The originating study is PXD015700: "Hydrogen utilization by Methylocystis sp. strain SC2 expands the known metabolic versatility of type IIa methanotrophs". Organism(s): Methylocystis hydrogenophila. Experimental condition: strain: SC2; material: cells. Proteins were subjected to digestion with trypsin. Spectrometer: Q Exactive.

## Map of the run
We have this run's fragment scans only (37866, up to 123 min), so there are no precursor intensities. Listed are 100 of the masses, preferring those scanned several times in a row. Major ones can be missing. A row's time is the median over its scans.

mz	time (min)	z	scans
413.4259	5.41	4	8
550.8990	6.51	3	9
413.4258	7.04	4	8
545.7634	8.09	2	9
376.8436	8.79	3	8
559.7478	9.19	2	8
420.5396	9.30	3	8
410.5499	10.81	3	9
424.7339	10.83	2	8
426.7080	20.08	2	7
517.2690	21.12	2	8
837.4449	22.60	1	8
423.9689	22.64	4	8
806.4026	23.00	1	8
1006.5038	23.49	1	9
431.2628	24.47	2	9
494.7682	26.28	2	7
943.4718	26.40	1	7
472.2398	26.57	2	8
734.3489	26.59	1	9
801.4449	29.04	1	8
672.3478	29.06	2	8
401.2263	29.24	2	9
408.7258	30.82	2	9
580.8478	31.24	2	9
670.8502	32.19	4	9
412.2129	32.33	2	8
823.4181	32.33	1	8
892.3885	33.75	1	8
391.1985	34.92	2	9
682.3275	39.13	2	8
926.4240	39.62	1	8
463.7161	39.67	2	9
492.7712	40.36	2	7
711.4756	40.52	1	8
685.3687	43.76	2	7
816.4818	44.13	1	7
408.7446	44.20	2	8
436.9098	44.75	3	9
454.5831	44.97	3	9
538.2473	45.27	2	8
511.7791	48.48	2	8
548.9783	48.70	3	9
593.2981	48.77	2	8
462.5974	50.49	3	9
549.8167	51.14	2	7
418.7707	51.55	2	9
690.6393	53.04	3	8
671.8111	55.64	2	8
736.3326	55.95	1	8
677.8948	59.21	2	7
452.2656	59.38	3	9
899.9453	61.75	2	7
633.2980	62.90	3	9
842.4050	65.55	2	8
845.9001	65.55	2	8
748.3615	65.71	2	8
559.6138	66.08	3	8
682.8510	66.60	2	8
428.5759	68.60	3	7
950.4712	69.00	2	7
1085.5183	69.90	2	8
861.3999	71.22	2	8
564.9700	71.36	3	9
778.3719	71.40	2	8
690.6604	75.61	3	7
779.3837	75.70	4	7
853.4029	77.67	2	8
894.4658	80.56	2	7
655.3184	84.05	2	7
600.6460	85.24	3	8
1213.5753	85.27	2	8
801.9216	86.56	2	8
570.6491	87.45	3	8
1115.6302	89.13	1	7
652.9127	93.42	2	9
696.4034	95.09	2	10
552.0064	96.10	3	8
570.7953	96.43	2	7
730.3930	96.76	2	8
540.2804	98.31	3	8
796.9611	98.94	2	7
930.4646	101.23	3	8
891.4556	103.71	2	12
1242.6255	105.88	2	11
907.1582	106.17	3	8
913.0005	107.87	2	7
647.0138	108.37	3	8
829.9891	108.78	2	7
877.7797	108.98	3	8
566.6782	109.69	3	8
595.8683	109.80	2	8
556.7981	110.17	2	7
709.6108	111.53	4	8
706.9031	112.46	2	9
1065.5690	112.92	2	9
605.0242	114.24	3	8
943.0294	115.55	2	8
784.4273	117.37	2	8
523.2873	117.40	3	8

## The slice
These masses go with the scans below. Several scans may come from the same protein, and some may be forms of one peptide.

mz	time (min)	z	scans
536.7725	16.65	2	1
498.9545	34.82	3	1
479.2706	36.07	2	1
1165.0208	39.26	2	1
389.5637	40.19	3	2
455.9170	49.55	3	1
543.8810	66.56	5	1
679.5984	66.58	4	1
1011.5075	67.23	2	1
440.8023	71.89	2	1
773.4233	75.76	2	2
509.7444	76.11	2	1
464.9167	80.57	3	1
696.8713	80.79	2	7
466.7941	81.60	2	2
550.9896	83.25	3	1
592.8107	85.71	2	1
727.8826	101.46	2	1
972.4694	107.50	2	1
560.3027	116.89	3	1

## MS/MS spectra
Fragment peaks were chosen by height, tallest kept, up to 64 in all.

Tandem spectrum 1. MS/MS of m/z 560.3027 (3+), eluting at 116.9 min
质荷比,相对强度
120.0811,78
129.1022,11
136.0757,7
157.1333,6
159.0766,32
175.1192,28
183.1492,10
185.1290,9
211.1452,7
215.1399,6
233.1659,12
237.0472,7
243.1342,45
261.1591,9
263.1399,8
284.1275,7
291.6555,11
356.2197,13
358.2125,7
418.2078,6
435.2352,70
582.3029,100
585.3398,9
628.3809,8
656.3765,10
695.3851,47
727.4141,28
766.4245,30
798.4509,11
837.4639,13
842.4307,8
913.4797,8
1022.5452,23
Assigned peaks: no assignments
Suggested sequence: no peptide assigned

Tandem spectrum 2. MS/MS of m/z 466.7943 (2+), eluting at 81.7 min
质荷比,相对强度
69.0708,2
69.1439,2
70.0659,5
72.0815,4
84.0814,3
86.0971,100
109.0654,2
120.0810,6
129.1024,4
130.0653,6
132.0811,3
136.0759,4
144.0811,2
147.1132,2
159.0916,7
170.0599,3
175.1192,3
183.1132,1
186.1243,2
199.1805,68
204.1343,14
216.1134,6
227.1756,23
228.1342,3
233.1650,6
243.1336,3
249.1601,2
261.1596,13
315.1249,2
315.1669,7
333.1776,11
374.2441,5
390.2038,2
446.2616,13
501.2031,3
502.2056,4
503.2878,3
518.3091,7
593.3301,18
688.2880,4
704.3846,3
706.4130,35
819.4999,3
Assigned peaks: y1 147.11 | y2 204.13 | y3 333.18 | y4 446.26 | y5 593.33 | y6 706.41 | y7 819.50 | b2 227.18 | y1-H2O 129.10 | y2-H2O 186.12 | y3-H2O 315.17 | a2 199.18 | IF-CO internal 233.17 | LE internal 243.13 | IF internal 261.16 | IIF internal 374.24 | FLE internal 390.20 | IFLE internal 503.29 | immonium K-NH3 84.08 | immonium L/I 86.10 | immonium F 120.08
Suggested sequence: LIIFLEGK (confidence 99%)
From: Lipopolysaccharide transport periplasmic protein LptA (lptA, A0A3G8M6D1, Methylocystis rosea)

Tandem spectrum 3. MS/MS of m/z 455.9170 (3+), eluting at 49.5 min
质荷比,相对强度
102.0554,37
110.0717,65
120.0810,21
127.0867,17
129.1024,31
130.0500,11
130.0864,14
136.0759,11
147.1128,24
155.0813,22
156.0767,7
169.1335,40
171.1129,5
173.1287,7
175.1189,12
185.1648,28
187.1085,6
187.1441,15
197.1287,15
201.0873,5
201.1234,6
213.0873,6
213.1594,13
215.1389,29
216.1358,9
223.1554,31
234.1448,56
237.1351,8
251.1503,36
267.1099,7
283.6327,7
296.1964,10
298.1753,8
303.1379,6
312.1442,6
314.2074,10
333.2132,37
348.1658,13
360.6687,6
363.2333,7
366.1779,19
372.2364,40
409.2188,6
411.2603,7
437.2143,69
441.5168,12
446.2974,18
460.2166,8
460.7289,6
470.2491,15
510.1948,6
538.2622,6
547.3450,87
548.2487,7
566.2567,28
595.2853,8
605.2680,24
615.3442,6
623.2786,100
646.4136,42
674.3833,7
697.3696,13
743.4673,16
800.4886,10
Assigned peaks: y1 147.11 | y2 234.14 | y3 333.21 | y4 446.30 | y5 547.35 | y6 646.41 | y7 743.47 | y7(2+) 372.24 | y8 800.49 | b2 251.15 | b3 366.18 | b4 437.21 | b5 566.26 | b5(2+) 283.63 | b6 623.28 | b6(2+) 312.14 | b7(2+) 360.67 | b9(2+) 460.73 | y1-H2O 129.10 | y1-NH3 130.09 | y2-H2O 216.14 | y4-NH3(2+) 215.14 | y7-H2O(2+) 363.23 | b3-H2O 348.17 | b5-H2O 548.25 | b6-H2O 605.27 | b6-H2O(2+) 303.14 | a2 223.16 | a4 409.22 | a5 538.26 | a6 595.29 | GP-CO internal 127.09 | GP internal 155.08 | PV-CO internal 169.13 | VT-CO internal 173.13 | LV-CO internal 185.16 | VS internal 187.11 | PV internal 197.13 | AE internal 201.09 | VT internal 201.12 | LV internal 213.16 | VTL-H2O internal 296.20 | PVT internal 298.18 | VTL internal 314.21 | PVTL internal 411.26 | immonium E 102.06 | immonium H 110.07
Suggested sequence: HIDAEGPVTLVSK (confidence 99%)
From: Lipopolysaccharide transport periplasmic protein LptA (lptA, A0A3G8M6D1, Methylocystis rosea)

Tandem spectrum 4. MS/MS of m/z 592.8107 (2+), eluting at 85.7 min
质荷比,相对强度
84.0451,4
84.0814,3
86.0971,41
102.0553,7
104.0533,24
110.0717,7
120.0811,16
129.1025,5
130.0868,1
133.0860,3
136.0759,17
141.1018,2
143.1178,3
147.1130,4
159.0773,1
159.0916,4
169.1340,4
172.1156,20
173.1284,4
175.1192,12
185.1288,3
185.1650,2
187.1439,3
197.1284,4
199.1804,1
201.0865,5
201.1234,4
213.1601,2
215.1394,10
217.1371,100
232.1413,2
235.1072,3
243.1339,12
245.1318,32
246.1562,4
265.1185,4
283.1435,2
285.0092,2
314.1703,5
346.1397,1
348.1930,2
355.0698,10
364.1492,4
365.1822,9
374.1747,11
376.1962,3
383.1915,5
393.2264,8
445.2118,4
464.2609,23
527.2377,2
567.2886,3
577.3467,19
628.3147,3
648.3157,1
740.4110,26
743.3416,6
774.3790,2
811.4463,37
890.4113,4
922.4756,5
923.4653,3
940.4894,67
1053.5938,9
Assigned peaks: no assignments
Suggested sequence: no peptide assigned

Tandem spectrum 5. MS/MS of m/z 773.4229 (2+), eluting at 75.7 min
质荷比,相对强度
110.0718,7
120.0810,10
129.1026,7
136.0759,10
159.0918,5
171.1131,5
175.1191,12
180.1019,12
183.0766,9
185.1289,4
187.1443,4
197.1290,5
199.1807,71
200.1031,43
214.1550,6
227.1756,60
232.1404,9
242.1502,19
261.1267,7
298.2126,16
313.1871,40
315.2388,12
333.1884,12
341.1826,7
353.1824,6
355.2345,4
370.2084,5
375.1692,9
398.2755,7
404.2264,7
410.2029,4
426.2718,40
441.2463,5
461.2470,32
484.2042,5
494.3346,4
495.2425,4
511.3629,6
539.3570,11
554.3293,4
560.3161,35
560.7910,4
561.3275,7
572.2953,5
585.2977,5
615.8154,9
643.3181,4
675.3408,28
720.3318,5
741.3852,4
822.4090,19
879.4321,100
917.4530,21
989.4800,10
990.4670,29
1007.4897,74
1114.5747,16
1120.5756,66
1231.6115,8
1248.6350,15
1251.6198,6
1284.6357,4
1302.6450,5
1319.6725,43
Assigned peaks: y1 175.12 | y2 232.14 | y3 333.19 | y4 404.23 | y5 461.25 | y6 560.32 | y7 675.34 | y8 822.41 | y9 879.43 | y10 1007.49 | y11 1120.58 | y11(2+) 560.79 | y12 1248.64 | y13 1319.67 | b2 227.18 | b3 298.21 | b4 426.27 | b5 539.36 | y10-H2O 989.48 | y10-NH3 990.47 | y10-H2O(2+) 495.24 | y12-NH3 1231.61 | y12-H2O(2+) 615.82 | y13-NH3 1302.65 | a2 199.18 | a4 398.28 | a5 511.36 | IA internal 185.13 | AQ internal 200.10 | QL-CO internal 214.16 | QL internal 242.15 | IAQ internal 313.19 | QLQ internal 370.21 | AQLQ internal 441.25 | immonium F 120.08
Suggested sequence: IIAQLQGFDVGATGR (confidence 99%)
From: Microcin C ABC transporter permease YejB (F7D13_02650, A0ABX6EED7, Methylocystis rosea)

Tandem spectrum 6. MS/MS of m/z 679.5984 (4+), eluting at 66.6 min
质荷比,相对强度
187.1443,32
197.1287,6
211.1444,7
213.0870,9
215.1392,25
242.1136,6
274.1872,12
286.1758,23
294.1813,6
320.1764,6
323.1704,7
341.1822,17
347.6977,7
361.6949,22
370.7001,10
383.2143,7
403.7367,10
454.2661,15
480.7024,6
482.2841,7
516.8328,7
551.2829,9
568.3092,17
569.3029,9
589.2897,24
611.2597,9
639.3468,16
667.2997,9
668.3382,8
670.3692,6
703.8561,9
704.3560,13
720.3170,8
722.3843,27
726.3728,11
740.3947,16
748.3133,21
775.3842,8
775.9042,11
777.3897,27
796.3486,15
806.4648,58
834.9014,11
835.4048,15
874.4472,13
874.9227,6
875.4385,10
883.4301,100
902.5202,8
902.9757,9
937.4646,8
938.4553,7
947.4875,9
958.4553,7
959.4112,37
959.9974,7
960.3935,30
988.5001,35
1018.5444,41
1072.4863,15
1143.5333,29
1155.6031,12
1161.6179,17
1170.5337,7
Assigned peaks: y3 383.21 | y4 482.28 | y7 806.46 | y7(2+) 403.74 | y9 1018.54 | y10 1155.60 | y13(2+) 703.86 | y14(2+) 777.39 | y15(2+) 834.90 | y16(2+) 883.43 | y16(3+) 589.29 | y18(2+) 988.50 | b3 242.11 | b4 341.18 | b5 454.27 | b6 568.31 | b7 639.35 | b8 740.39 | y10-H2O(2+) 569.30 | y16-NH3(2+) 874.92 | b4-H2O 323.17 | b6-NH3 551.28 | b8-H2O 722.38 | PL internal 211.14 | PD internal 213.09 | PDFGGH internal 611.26 | y13(2+) iso1 704.36 | y15(2+) iso1 835.40
Suggested sequence: PGSVINATPLPDFGGHHPDPNLVHAR (confidence 99%)
From: phosphoglucomutase (alpha-D-glucose-1,6-bisphosphate-dependent) (F7D13_04495, A0ABX6EEY3, Methylocystis rosea)

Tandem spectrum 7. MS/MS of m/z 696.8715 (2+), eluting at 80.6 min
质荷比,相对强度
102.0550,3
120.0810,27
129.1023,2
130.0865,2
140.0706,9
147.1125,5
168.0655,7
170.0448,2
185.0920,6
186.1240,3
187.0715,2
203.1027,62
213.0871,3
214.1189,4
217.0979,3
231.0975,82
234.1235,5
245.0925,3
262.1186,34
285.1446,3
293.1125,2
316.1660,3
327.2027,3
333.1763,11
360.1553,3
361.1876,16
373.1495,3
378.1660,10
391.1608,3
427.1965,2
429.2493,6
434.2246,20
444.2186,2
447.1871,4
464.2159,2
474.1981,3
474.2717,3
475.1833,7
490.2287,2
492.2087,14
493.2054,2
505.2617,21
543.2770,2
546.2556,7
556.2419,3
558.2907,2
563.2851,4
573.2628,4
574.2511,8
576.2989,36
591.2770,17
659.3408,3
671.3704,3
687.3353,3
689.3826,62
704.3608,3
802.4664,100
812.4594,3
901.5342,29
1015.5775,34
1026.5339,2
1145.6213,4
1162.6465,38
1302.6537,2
Assigned peaks: y1 147.11 | y3 333.18 | y4 434.22 | y5 505.26 | y6 576.30 | y7 689.38 | y8 802.47 | y9 901.53 | y10 1015.58 | y11 1162.65 | b2 231.10 | b3 378.17 | b4 492.21 | b5 591.28 | b6 704.36 | y1-H2O 129.10 | y1-NH3 130.09 | y6-H2O 558.29 | y7-H2O 671.37 | y11-NH3 1145.62 | b2-H2O 213.09 | b3-H2O 360.16 | b4-H2O 474.20 | b4-NH3 475.18 | b5-H2O 573.26 | b5-NH3 574.25 | b6-NH3 687.34 | a2 203.10 | a4 464.22 | a5 563.29 | NV-CO internal 186.12 | GE internal 187.07 | NV internal 214.12 | FN-CO internal 234.12 | FN internal 262.12 | NVI internal 327.20 | FNV internal 361.19 | EFN-H2O internal 373.15 | EFN internal 391.16 | FNVI internal 474.27 | EFNV internal 490.23 | immonium E 102.06 | immonium F 120.08
Suggested sequence: TEFNVILAATGEK (confidence 99%)
From: Large ribosomal subunit protein bL12 (rplL, A0A3G8M2Y0, Methylocystis rosea)

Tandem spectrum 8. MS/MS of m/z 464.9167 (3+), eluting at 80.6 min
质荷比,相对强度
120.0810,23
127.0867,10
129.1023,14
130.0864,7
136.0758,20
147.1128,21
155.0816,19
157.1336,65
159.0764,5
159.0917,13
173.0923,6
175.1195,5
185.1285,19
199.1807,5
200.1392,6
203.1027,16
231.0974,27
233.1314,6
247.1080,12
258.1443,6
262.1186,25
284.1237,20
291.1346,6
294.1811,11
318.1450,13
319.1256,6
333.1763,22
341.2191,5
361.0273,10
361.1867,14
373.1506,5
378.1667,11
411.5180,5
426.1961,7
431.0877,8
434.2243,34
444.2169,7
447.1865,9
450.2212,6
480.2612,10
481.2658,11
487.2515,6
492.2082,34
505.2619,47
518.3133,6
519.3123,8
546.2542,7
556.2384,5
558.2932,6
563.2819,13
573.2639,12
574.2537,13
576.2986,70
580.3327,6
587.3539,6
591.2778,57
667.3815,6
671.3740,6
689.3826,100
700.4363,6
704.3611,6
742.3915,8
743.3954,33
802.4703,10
Same neutral mass as scan 7, in a different charge state and at about the same time. Recurring here: that scan's b6, y1, y3, y4, y5, y6, y7 and y8.
Assigned peaks: y1 147.11 | y3 333.18 | y4 434.22 | y5 505.26 | y6 576.30 | y7 689.38 | y8 802.47 | b2 231.10 | b3 378.17 | b4 492.21 | b5 591.28 | b6 704.36 | y1-H2O 129.10 | y1-NH3 130.09 | y2-H2O 258.14 | y5-H2O 487.25 | y6-H2O 558.29 | y7-H2O 671.37 | b5-H2O 573.26 | b5-NH3 574.25 | a2 203.10 | a5 563.28 | AT-H2O internal 155.08 | LA-CO internal 157.13 | TG internal 159.08 | AT internal 173.09 | LA internal 185.13 | FN internal 262.12 | FNV internal 361.19 | immonium F 120.08
Suggested sequence: TEFNVILAATGEK (confidence 99%)
From: Large ribosomal subunit protein bL12 (rplL, A0A3G8M2Y0, Methylocystis rosea)

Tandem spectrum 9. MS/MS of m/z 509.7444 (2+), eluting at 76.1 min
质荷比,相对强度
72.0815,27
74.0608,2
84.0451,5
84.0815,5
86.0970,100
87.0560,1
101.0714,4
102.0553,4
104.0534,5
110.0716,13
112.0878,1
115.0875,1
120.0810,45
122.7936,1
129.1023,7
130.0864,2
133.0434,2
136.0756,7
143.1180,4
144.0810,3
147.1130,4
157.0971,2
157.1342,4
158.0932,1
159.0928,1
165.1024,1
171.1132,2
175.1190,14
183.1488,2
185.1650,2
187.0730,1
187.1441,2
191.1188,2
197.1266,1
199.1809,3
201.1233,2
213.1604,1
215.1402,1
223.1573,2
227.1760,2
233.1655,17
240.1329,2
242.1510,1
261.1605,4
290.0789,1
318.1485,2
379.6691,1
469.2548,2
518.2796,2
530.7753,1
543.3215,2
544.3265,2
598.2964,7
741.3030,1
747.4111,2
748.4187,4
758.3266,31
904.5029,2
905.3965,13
Assigned peaks: y1 175.12 | y3 469.25 | y4 598.30 | y5 758.33 | y5(2+) 379.67 | y6 905.40 | b2 261.16 | y1-NH3 158.09 | y5-NH3 741.30 | a2 233.17 | C[Carbamidomethyl]E internal 290.08 | immonium E-H2O 84.05 | immonium L/I 86.10 | immonium E 102.06 | immonium R-NH3 112.09 | immonium F 120.08 | immonium C(cam) 133.04
Suggested sequence: IFC[Carbamidomethyl]EFFR (confidence 95%)
From: Phosphatidylglycerol--prolipoprotein diacylglyceryl transferase (lgt, A0A3G8M779, Methylocystis rosea)

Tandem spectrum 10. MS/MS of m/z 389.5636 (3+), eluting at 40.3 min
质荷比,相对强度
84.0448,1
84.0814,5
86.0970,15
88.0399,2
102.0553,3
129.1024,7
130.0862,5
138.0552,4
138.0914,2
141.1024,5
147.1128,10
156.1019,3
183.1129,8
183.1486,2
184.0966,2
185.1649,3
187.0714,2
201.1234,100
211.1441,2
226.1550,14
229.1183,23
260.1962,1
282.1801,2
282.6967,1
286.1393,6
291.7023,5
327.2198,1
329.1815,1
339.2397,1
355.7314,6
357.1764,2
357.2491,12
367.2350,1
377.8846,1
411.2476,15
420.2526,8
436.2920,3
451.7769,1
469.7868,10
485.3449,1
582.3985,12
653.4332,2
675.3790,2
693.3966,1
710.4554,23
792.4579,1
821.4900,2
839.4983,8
Assigned peaks: y1 147.11 | y2 260.20 | y3 357.25 | y4 485.34 | y5 582.40 | y5(2+) 291.70 | y6 653.43 | y6(2+) 327.22 | y7 710.46 | y7(2+) 355.73 | y8 839.50 | y8(2+) 420.25 | y9(2+) 469.79 | b2 229.12 | y1-H2O 129.10 | y1-NH3 130.09 | y3-H2O 339.24 | y8-H2O 821.49 | y8-H2O(2+) 411.25 | a1 88.04 | a2 201.12 | PI-CO internal 183.15 | EG internal 187.07 | PI internal 211.14 | PK internal 226.16 | VEG internal 286.14 | VEGA internal 357.18 | PKPI internal 436.29 | immonium E-H2O 84.04 | immonium K-NH3 84.08 | immonium L/I 86.10 | immonium E 102.06
Suggested sequence: DLVEGAPKPIK (confidence 99%)
From: Large ribosomal subunit protein bL12 (rplL, A0A3G8M2Y0, Methylocystis rosea)

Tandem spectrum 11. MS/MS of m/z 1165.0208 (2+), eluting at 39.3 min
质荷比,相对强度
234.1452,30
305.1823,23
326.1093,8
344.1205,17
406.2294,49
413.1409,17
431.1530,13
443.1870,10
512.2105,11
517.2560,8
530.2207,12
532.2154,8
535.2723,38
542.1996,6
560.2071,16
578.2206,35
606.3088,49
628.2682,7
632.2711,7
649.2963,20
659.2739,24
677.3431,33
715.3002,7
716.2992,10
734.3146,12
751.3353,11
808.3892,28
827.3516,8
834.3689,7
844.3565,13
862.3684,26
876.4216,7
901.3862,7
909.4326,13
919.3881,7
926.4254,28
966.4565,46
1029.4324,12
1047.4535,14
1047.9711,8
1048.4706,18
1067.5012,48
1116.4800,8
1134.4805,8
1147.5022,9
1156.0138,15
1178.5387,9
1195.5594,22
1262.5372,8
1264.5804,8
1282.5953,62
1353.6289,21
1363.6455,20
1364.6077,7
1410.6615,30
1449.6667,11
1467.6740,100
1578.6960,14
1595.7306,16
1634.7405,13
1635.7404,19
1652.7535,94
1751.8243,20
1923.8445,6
Assigned peaks: y2 234.15 | y3 305.18 | y4 406.23 | y5 535.27 | y6 606.31 | y7 677.34 | y8 808.39 | y9 909.43 | y10 966.46 | y11 1067.50 | y12 1195.56 | y13 1282.60 | y14 1353.63 | y15 1410.66 | y16 1467.67 | y17 1595.73 | y18 1652.75 | y19 1751.82 | y19(2+) 876.42 | y24(2+) 1047.97 | b7 578.22 | b9 734.31 | b10 862.37 | b11 919.39 | b13 1047.45 | b14 1134.48 | b15 1262.54 | y5-H2O 517.26 | y12-NH3 1178.54 | y13-H2O 1264.58 | y16-H2O 1449.67 | y17-NH3 1578.70 | y18-H2O 1634.74 | y18-NH3 1635.74 | b7-H2O 560.21 | b8-H2O 659.27 | b9-H2O 716.30 | b10-H2O 844.36 | b11-H2O 901.39 | b13-H2O 1029.43 | b14-H2O 1116.48 | a10 834.37 | prec-H2O(2+) 1156.01 | y24(2+) iso1 1048.47
Suggested sequence: FSGGGGDVGQGGASQTGTMAAETASK (confidence 99%)
From: Microcin C ABC transporter permease YejB (F7D13_02650, A0ABX6EED7, Methylocystis rosea)

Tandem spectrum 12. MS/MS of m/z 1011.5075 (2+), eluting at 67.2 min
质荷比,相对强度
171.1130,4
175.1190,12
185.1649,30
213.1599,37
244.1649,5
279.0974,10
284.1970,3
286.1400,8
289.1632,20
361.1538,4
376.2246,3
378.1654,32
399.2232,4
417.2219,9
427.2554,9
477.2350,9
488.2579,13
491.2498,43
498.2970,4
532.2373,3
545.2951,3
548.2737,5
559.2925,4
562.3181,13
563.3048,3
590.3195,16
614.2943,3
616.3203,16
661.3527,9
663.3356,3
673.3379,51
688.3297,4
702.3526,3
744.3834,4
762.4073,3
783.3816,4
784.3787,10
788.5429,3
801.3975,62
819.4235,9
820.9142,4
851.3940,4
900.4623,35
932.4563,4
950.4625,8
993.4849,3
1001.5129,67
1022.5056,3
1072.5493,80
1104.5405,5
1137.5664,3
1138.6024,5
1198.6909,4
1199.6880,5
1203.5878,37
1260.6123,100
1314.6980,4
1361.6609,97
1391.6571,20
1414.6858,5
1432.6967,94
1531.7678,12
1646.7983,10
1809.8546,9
Assigned peaks: y1 175.12 | y3 289.16 | y4 417.22 | y5 488.26 | y6 559.29 | y7 616.32 | y8 673.34 | y9 801.40 | y10 900.46 | y11 1001.51 | y12 1072.55 | y13 1203.59 | y14 1260.61 | y15 1361.66 | y16 1432.70 | y17 1531.77 | y18 1646.80 | y19 1809.85 | b2 213.16 | b3 376.22 | b4 491.25 | b5 590.32 | b6 661.35 | b7 762.41 | b8 819.42 | b9 950.46 | y16-H2O 1414.69 | b9-H2O 932.46 | b11-H2O 1104.54 | a2 185.16 | VA internal 171.11 | YD internal 279.10 | DVA internal 286.14 | ATGM internal 361.15 | VYD internal 378.17 | VYDV internal 477.24
Suggested sequence: LVYDVATGMATVQGGAAQGGR (confidence 99%)
From: Lipopolysaccharide transport periplasmic protein LptA (lptA, A0A3G8M6D1, Methylocystis rosea)

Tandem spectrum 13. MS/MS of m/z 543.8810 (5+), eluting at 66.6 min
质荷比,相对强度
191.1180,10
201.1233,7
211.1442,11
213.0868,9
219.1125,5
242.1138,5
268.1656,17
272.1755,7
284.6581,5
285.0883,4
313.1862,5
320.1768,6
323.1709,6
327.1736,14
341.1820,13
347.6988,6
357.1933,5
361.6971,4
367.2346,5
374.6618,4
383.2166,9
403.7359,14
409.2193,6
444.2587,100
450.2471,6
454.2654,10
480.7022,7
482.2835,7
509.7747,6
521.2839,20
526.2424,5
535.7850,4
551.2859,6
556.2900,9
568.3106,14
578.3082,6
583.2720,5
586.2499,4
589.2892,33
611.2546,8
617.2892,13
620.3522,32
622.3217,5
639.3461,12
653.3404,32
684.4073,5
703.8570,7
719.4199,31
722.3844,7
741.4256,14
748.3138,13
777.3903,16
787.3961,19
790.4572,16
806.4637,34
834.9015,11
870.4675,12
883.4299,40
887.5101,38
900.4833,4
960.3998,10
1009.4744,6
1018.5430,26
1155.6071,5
The same neutral mass as scan 6, in a different charge state and at about the same time. Recurring here: scan 6's y7(2+), y9, y10, y13(2+), y14(2+), y15(2+), y16(2+) and y16(3+).
Assigned peaks: y3 383.22 | y4 482.28 | y7 806.46 | y7(2+) 403.74 | y9 1018.54 | y9(2+) 509.77 | y10 1155.61 | y10(2+) 578.31 | y13(2+) 703.86 | y14(2+) 777.39 | y15(2+) 834.90 | y16(2+) 883.43 | y16(3+) 589.29 | b3 242.11 | b4 341.18 | b5 454.27 | b6 568.31 | b7 639.35 | b4-H2O 323.17 | b6-NH3 551.29 | b7-NH3 622.32 | b8-H2O 722.38 | a4 313.19 | PDFGGH internal 611.25
Suggested sequence: PGSVINATPLPDFGGHHPDPNLVHAR (confidence 99%)
From: phosphoglucomutase (alpha-D-glucose-1,6-bisphosphate-dependent) (F7D13_04495, A0ABX6EEY3, Methylocystis rosea)

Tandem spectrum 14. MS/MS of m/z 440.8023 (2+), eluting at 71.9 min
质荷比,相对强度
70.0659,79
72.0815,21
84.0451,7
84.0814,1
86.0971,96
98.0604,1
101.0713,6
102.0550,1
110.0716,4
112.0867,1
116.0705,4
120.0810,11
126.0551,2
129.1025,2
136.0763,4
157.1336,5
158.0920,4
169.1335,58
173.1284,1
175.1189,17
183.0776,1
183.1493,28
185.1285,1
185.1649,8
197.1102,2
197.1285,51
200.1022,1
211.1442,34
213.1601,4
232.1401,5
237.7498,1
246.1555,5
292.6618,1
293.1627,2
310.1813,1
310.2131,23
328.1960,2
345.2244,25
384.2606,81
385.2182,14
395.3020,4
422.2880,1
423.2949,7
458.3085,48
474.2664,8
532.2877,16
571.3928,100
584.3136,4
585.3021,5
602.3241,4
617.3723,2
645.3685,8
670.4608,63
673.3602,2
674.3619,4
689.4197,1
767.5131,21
Assigned peaks: y1 175.12 | y2 246.16 | y3 345.22 | y4 458.31 | y5 571.39 | y6 670.46 | y7 767.51 | y7(2+) 384.26 | b2 211.14 | b3 310.21 | b4 423.29 | y1-NH3 158.09 | y3-NH3 328.20 | a2 183.15 | a4 395.30 | PV-CO internal 169.13 | VI-CO internal 185.16 | PV internal 197.13 | VI internal 213.16 | immonium P 70.07 | immonium V 72.08 | immonium L/I 86.10 | immonium R-NH3 112.09
Suggested sequence: LPVILVAR (confidence 85%) or IPVILVAR (confidence 10%)
From: ATP-dependent dethiobiotin synthetase BioD (bioD, A0A3G8M0W1, Methylocystis rosea)
Likely interfering peptide: RLDFLAQELGR [z=3] - y2 232.14 | b3 385.22 | y4 474.27 | b4 532.29 | y5 602.32 | b5 645.37 | y6 673.36

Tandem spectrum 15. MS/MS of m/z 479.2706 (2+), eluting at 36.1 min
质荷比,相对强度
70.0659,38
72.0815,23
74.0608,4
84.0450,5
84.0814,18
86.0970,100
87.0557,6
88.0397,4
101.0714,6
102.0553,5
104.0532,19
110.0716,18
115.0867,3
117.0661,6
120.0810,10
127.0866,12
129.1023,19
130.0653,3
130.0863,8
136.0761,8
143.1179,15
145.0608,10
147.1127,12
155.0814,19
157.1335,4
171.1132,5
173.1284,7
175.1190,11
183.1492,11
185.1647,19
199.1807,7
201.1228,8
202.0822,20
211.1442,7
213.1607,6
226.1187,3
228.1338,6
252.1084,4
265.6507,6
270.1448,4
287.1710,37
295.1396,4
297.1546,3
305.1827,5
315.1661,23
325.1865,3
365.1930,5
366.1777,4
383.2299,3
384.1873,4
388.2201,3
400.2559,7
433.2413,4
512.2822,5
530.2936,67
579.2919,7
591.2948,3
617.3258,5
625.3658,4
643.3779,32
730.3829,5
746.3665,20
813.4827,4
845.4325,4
Assigned peaks: y1 147.11 | y3 305.18 | y5 433.24 | y6 530.29 | y6(2+) 265.65 | y7 643.38 | y9 813.48 | b2 145.06 | b3 202.08 | b4 315.17 | y1-H2O 129.10 | y1-NH3 130.09 | y2-NH3 201.12 | y3-H2O 287.17 | y6-H2O 512.28 | y7-H2O 625.37 | b4-H2O 297.15 | a2 117.07 | PG-CO internal 127.09 | GI-CO internal 143.12 | PG internal 155.08 | GI internal 171.11 | LP-CO internal 183.15 | LP internal 211.14 | PGA internal 226.12 | GGI internal 228.13 | PGASA internal 384.19 | immonium P 70.07 | immonium K-NH3 84.08 | immonium L/I 86.10
Suggested sequence: SGGILPGASAK (confidence 99%)
From: Lipopolysaccharide transport periplasmic protein LptA (lptA, A0A3G8M6D1, Methylocystis rosea)

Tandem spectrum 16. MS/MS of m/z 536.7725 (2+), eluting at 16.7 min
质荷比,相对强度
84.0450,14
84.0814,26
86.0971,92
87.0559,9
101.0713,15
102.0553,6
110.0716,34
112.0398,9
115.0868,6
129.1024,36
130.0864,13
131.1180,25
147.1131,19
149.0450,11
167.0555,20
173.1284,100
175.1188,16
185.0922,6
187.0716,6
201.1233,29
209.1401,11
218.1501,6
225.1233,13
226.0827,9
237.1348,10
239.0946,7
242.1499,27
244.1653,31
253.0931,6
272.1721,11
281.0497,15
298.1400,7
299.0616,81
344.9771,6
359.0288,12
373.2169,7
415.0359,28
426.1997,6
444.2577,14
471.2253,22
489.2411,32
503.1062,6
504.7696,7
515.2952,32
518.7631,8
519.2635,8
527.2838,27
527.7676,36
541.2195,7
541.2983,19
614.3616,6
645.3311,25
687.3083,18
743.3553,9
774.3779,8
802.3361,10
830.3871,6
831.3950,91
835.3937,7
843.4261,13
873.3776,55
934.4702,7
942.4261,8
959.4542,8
Assigned peaks: y1 175.12 | y2 272.17 | y3 373.22 | y4 444.26 | y5 515.30 | y6 614.36 | y8 843.43 | b5-NH3 541.22 | a1 101.07 | prec-H2O(2+) 527.77 | immonium Q-NH3 84.05 | immonium N 87.06
Suggested sequence: QTDNVAATPR (confidence 90%)
From: N5-carboxyaminoimidazole ribonucleotide mutase (purE, A0ABX6ENK7, Methylocystis rosea)

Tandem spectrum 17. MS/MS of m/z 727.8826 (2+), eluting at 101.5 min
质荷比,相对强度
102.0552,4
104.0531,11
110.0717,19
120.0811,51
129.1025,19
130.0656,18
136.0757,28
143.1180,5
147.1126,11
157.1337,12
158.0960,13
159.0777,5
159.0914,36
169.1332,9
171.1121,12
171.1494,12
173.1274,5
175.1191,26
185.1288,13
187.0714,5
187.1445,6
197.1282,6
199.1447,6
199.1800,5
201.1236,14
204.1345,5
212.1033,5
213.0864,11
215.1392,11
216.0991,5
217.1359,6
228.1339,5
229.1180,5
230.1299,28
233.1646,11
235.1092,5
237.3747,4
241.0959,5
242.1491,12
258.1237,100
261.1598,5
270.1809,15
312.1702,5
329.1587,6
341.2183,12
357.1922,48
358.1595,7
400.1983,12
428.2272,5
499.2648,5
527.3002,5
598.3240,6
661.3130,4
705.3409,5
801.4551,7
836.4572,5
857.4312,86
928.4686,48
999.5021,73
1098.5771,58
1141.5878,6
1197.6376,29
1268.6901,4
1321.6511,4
Assigned peaks: y1 175.12 | y7 857.43 | y8 928.47 | y9 999.50 | y10 1098.58 | y11 1197.64 | y12 1268.69 | b2 258.12 | b3 357.19 | b5 527.30 | b6 598.32 | a2 230.13 | AV-CO internal 143.12 | AV internal 171.11 | VV-CO internal 171.15 | VV internal 199.14 | VAA internal 242.15 | AVV internal 270.18 | AVVA internal 341.22 | immonium F 120.08 | immonium Y 136.08 | immonium W 159.09
Suggested sequence: WAVVAAPYFFAGR (confidence 99%)
From: FAD-dependent oxidoreductase (F7D13_14400, A0ABX6EM75, Methylocystis rosea)

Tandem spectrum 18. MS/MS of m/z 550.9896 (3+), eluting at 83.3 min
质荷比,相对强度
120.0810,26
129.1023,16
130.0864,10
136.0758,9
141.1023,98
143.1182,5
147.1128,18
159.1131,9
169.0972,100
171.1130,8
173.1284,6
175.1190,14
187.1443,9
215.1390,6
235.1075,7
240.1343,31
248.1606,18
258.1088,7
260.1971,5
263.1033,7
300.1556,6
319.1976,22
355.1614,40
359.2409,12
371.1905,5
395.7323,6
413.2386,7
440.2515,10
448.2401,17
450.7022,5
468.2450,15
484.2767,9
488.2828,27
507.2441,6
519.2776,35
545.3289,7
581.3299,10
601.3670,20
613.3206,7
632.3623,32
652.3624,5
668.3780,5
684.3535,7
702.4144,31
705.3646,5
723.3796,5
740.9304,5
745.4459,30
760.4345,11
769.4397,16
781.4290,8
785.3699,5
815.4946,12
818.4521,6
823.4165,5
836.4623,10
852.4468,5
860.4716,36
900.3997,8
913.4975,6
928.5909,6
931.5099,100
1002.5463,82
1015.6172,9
Assigned peaks: y1 175.12 | y3 359.24 | y4 488.28 | y5 601.37 | y6 702.41 | y7 815.49 | y8 928.59 | y9 1015.62 | y13(2+) 740.93 | y14(2+) 769.44 | b2 171.11 | b7 723.38 | b8 836.46 | y14-H2O(2+) 760.43 | b7-H2O 705.36 | b8-H2O 818.45 | a2 143.12
Suggested sequence: LGTINHSLLTLEALR (confidence 99%)
From: ATP-dependent dethiobiotin synthetase BioD (bioD, A0A3G8M0W1, Methylocystis rosea)

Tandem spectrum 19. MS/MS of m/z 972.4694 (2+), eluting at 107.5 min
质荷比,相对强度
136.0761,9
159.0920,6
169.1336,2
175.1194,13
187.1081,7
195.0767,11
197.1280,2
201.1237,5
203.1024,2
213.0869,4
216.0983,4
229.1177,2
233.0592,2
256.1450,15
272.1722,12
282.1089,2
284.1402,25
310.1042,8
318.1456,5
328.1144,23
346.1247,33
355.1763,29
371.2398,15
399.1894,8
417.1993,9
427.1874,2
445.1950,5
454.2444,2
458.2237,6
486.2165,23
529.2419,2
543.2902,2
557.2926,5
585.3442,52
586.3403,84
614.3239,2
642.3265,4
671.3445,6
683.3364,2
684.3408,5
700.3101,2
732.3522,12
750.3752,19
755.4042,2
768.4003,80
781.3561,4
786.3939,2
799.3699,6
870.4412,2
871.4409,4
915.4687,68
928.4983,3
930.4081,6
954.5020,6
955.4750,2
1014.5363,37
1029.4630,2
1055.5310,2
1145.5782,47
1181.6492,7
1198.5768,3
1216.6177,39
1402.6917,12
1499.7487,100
Assigned peaks: y1 175.12 | y2 272.17 | y3 371.24 | y5 543.29 | y6 614.32 | y7 671.34 | y8 768.40 | y9 915.47 | y10 1014.54 | y11 1145.58 | y12 1216.62 | y13 1402.69 | y14 1499.75 | y14(2+) 750.38 | b3 346.12 | b4 445.20 | b7 799.37 | b8 930.41 | b9 1029.46 | b2-H2O 213.09 | b3-H2O 328.11 | b4-H2O 427.19 | b7-H2O 781.36 | a2 203.10 | a4 417.20 | VP-CO internal 169.13 | VP internal 197.13 | PW-CO internal 256.15 | PW internal 284.14 | PWA internal 355.18 | VPWA internal 454.24 | PWAM internal 486.22 | PWAMVF internal 732.35 | immonium W 159.09
Suggested sequence: ETDVPWAMVFPGAGDVPR (confidence 99%)
From: Phosphatidylglycerol--prolipoprotein diacylglyceryl transferase (lgt, A0A3G8M779, Methylocystis rosea)

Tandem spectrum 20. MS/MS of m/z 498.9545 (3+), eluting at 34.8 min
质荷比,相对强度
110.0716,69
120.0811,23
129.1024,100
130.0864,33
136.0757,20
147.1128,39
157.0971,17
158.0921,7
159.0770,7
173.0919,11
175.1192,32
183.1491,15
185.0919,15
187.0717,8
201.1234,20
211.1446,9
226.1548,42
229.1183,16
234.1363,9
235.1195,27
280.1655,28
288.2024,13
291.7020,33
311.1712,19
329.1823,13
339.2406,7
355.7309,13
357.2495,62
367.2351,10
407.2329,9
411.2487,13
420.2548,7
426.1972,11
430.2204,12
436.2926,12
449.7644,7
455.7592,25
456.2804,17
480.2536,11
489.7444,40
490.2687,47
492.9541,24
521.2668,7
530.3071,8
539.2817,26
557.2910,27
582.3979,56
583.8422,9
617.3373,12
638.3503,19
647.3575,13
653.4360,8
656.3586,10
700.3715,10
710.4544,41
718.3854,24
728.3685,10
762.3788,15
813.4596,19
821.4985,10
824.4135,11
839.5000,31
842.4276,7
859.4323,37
Relative to scan 10, this peptide measures about 328.17 Da heavier. The peaks in common include that scan's y3, y5, y5(2+), y6, y7, y7(2+), y8 and y8(2+). Shifted by that mass: that scan's b2 to 557.29 (b5 here).
Assigned peaks: y1 147.11 | y3 357.25 | y5 582.40 | y5(2+) 291.70 | y6 653.44 | y7 710.45 | y7(2+) 355.73 | y8 839.50 | y8(2+) 420.25 | y11(2+) 583.84 | b3 329.18 | b5 557.29 | b6 656.36 | b8 842.43 | y1-H2O 129.10 | y1-NH3 130.09 | y3-H2O 339.24 | y8-H2O(2+) 411.25 | b3-H2O 311.17 | b4-H2O 426.20 | b5-H2O 539.28 | b6-H2O 638.35 | b8-H2O 824.41 | a2 173.09 | prec-H2O(3+) 492.95 | PKPI internal 436.29 | KDLV internal 456.28
Suggested sequence: EAKDLVEGAPKPIK (confidence 99%)
From: Large ribosomal subunit protein bL12 (rplL, A0A3G8M2Y0, Methylocystis rosea)

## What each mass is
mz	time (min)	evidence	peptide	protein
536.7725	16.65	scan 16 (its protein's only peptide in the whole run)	QTDNVAATPR	purE (rests on one peptide)
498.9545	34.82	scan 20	EAKDLVEGAPKPIK	rplL
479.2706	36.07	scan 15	SGGILPGASAK	lptA
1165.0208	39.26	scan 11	FSGGGGDVGQGGASQTGTMAAETASK	Microcin C ABC transporter permease YejB (A0ABX6EED7)
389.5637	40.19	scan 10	DLVEGAPKPIK	rplL
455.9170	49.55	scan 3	HIDAEGPVTLVSK	lptA
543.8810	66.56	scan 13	PGSVINATPLPDFGGHHPDPNLVHAR	phosphoglucomutase (alpha-D-glucose-1,6-bisphosphate-dependent) (A0ABX6EEY3)
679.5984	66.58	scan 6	PGSVINATPLPDFGGHHPDPNLVHAR	phosphoglucomutase (alpha-D-glucose-1,6-bisphosphate-dependent) (A0ABX6EEY3)
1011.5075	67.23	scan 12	LVYDVATGMATVQGGAAQGGR	lptA
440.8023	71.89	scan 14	LPVILVAR	bioD
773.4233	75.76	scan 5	IIAQLQGFDVGATGR	Microcin C ABC transporter permease YejB (A0ABX6EED7)
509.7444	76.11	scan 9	IFC[Carbamidomethyl]EFFR	lgt
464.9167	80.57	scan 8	TEFNVILAATGEK	rplL
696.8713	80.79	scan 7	TEFNVILAATGEK	rplL
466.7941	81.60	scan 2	LIIFLEGK	lptA
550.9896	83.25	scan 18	LGTINHSLLTLEALR	bioD
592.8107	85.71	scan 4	unassigned	-
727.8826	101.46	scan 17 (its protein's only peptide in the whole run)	WAVVAAPYFFAGR	FAD-dependent oxidoreductase (A0ABX6EM75) (rests on one peptide)
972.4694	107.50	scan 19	ETDVPWAMVFPGAGDVPR	lgt
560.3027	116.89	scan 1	unassigned	-

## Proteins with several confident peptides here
- Scans 2, 3, 12 and 15: 4 peptides of Lipopolysaccharide transport periplasmic protein LptA (lptA, A0A3G8M6D1, Methylocystis rosea). These scans cover residues 25-35, 74-81, 96-108 and 146-166 of its 176 residues.
- Scans 5 and 11: 2 peptides of Microcin C ABC transporter permease YejB (F7D13_02650, A0ABX6EED7, Methylocystis rosea). These scans cover residues 38-78 of its 370 residues.
- Scans 7, 8, 10 and 20: 3 peptides of Large ribosomal subunit protein bL12 (rplL, A0A3G8M2Y0, Methylocystis rosea). These scans cover residues 57-69 and 87-100 of its 125 residues.
- Scans 9 and 19: 2 peptides of Phosphatidylglycerol--prolipoprotein diacylglyceryl transferase (lgt, A0A3G8M779, Methylocystis rosea). These scans cover residues 162-179 and 226-232 of its 274 residues.
- Scans 14 and 18: 2 peptides of ATP-dependent dethiobiotin synthetase BioD (bioD, A0A3G8M0W1, Methylocystis rosea). These scans cover residues 124-131 and 134-148 of its 211 residues.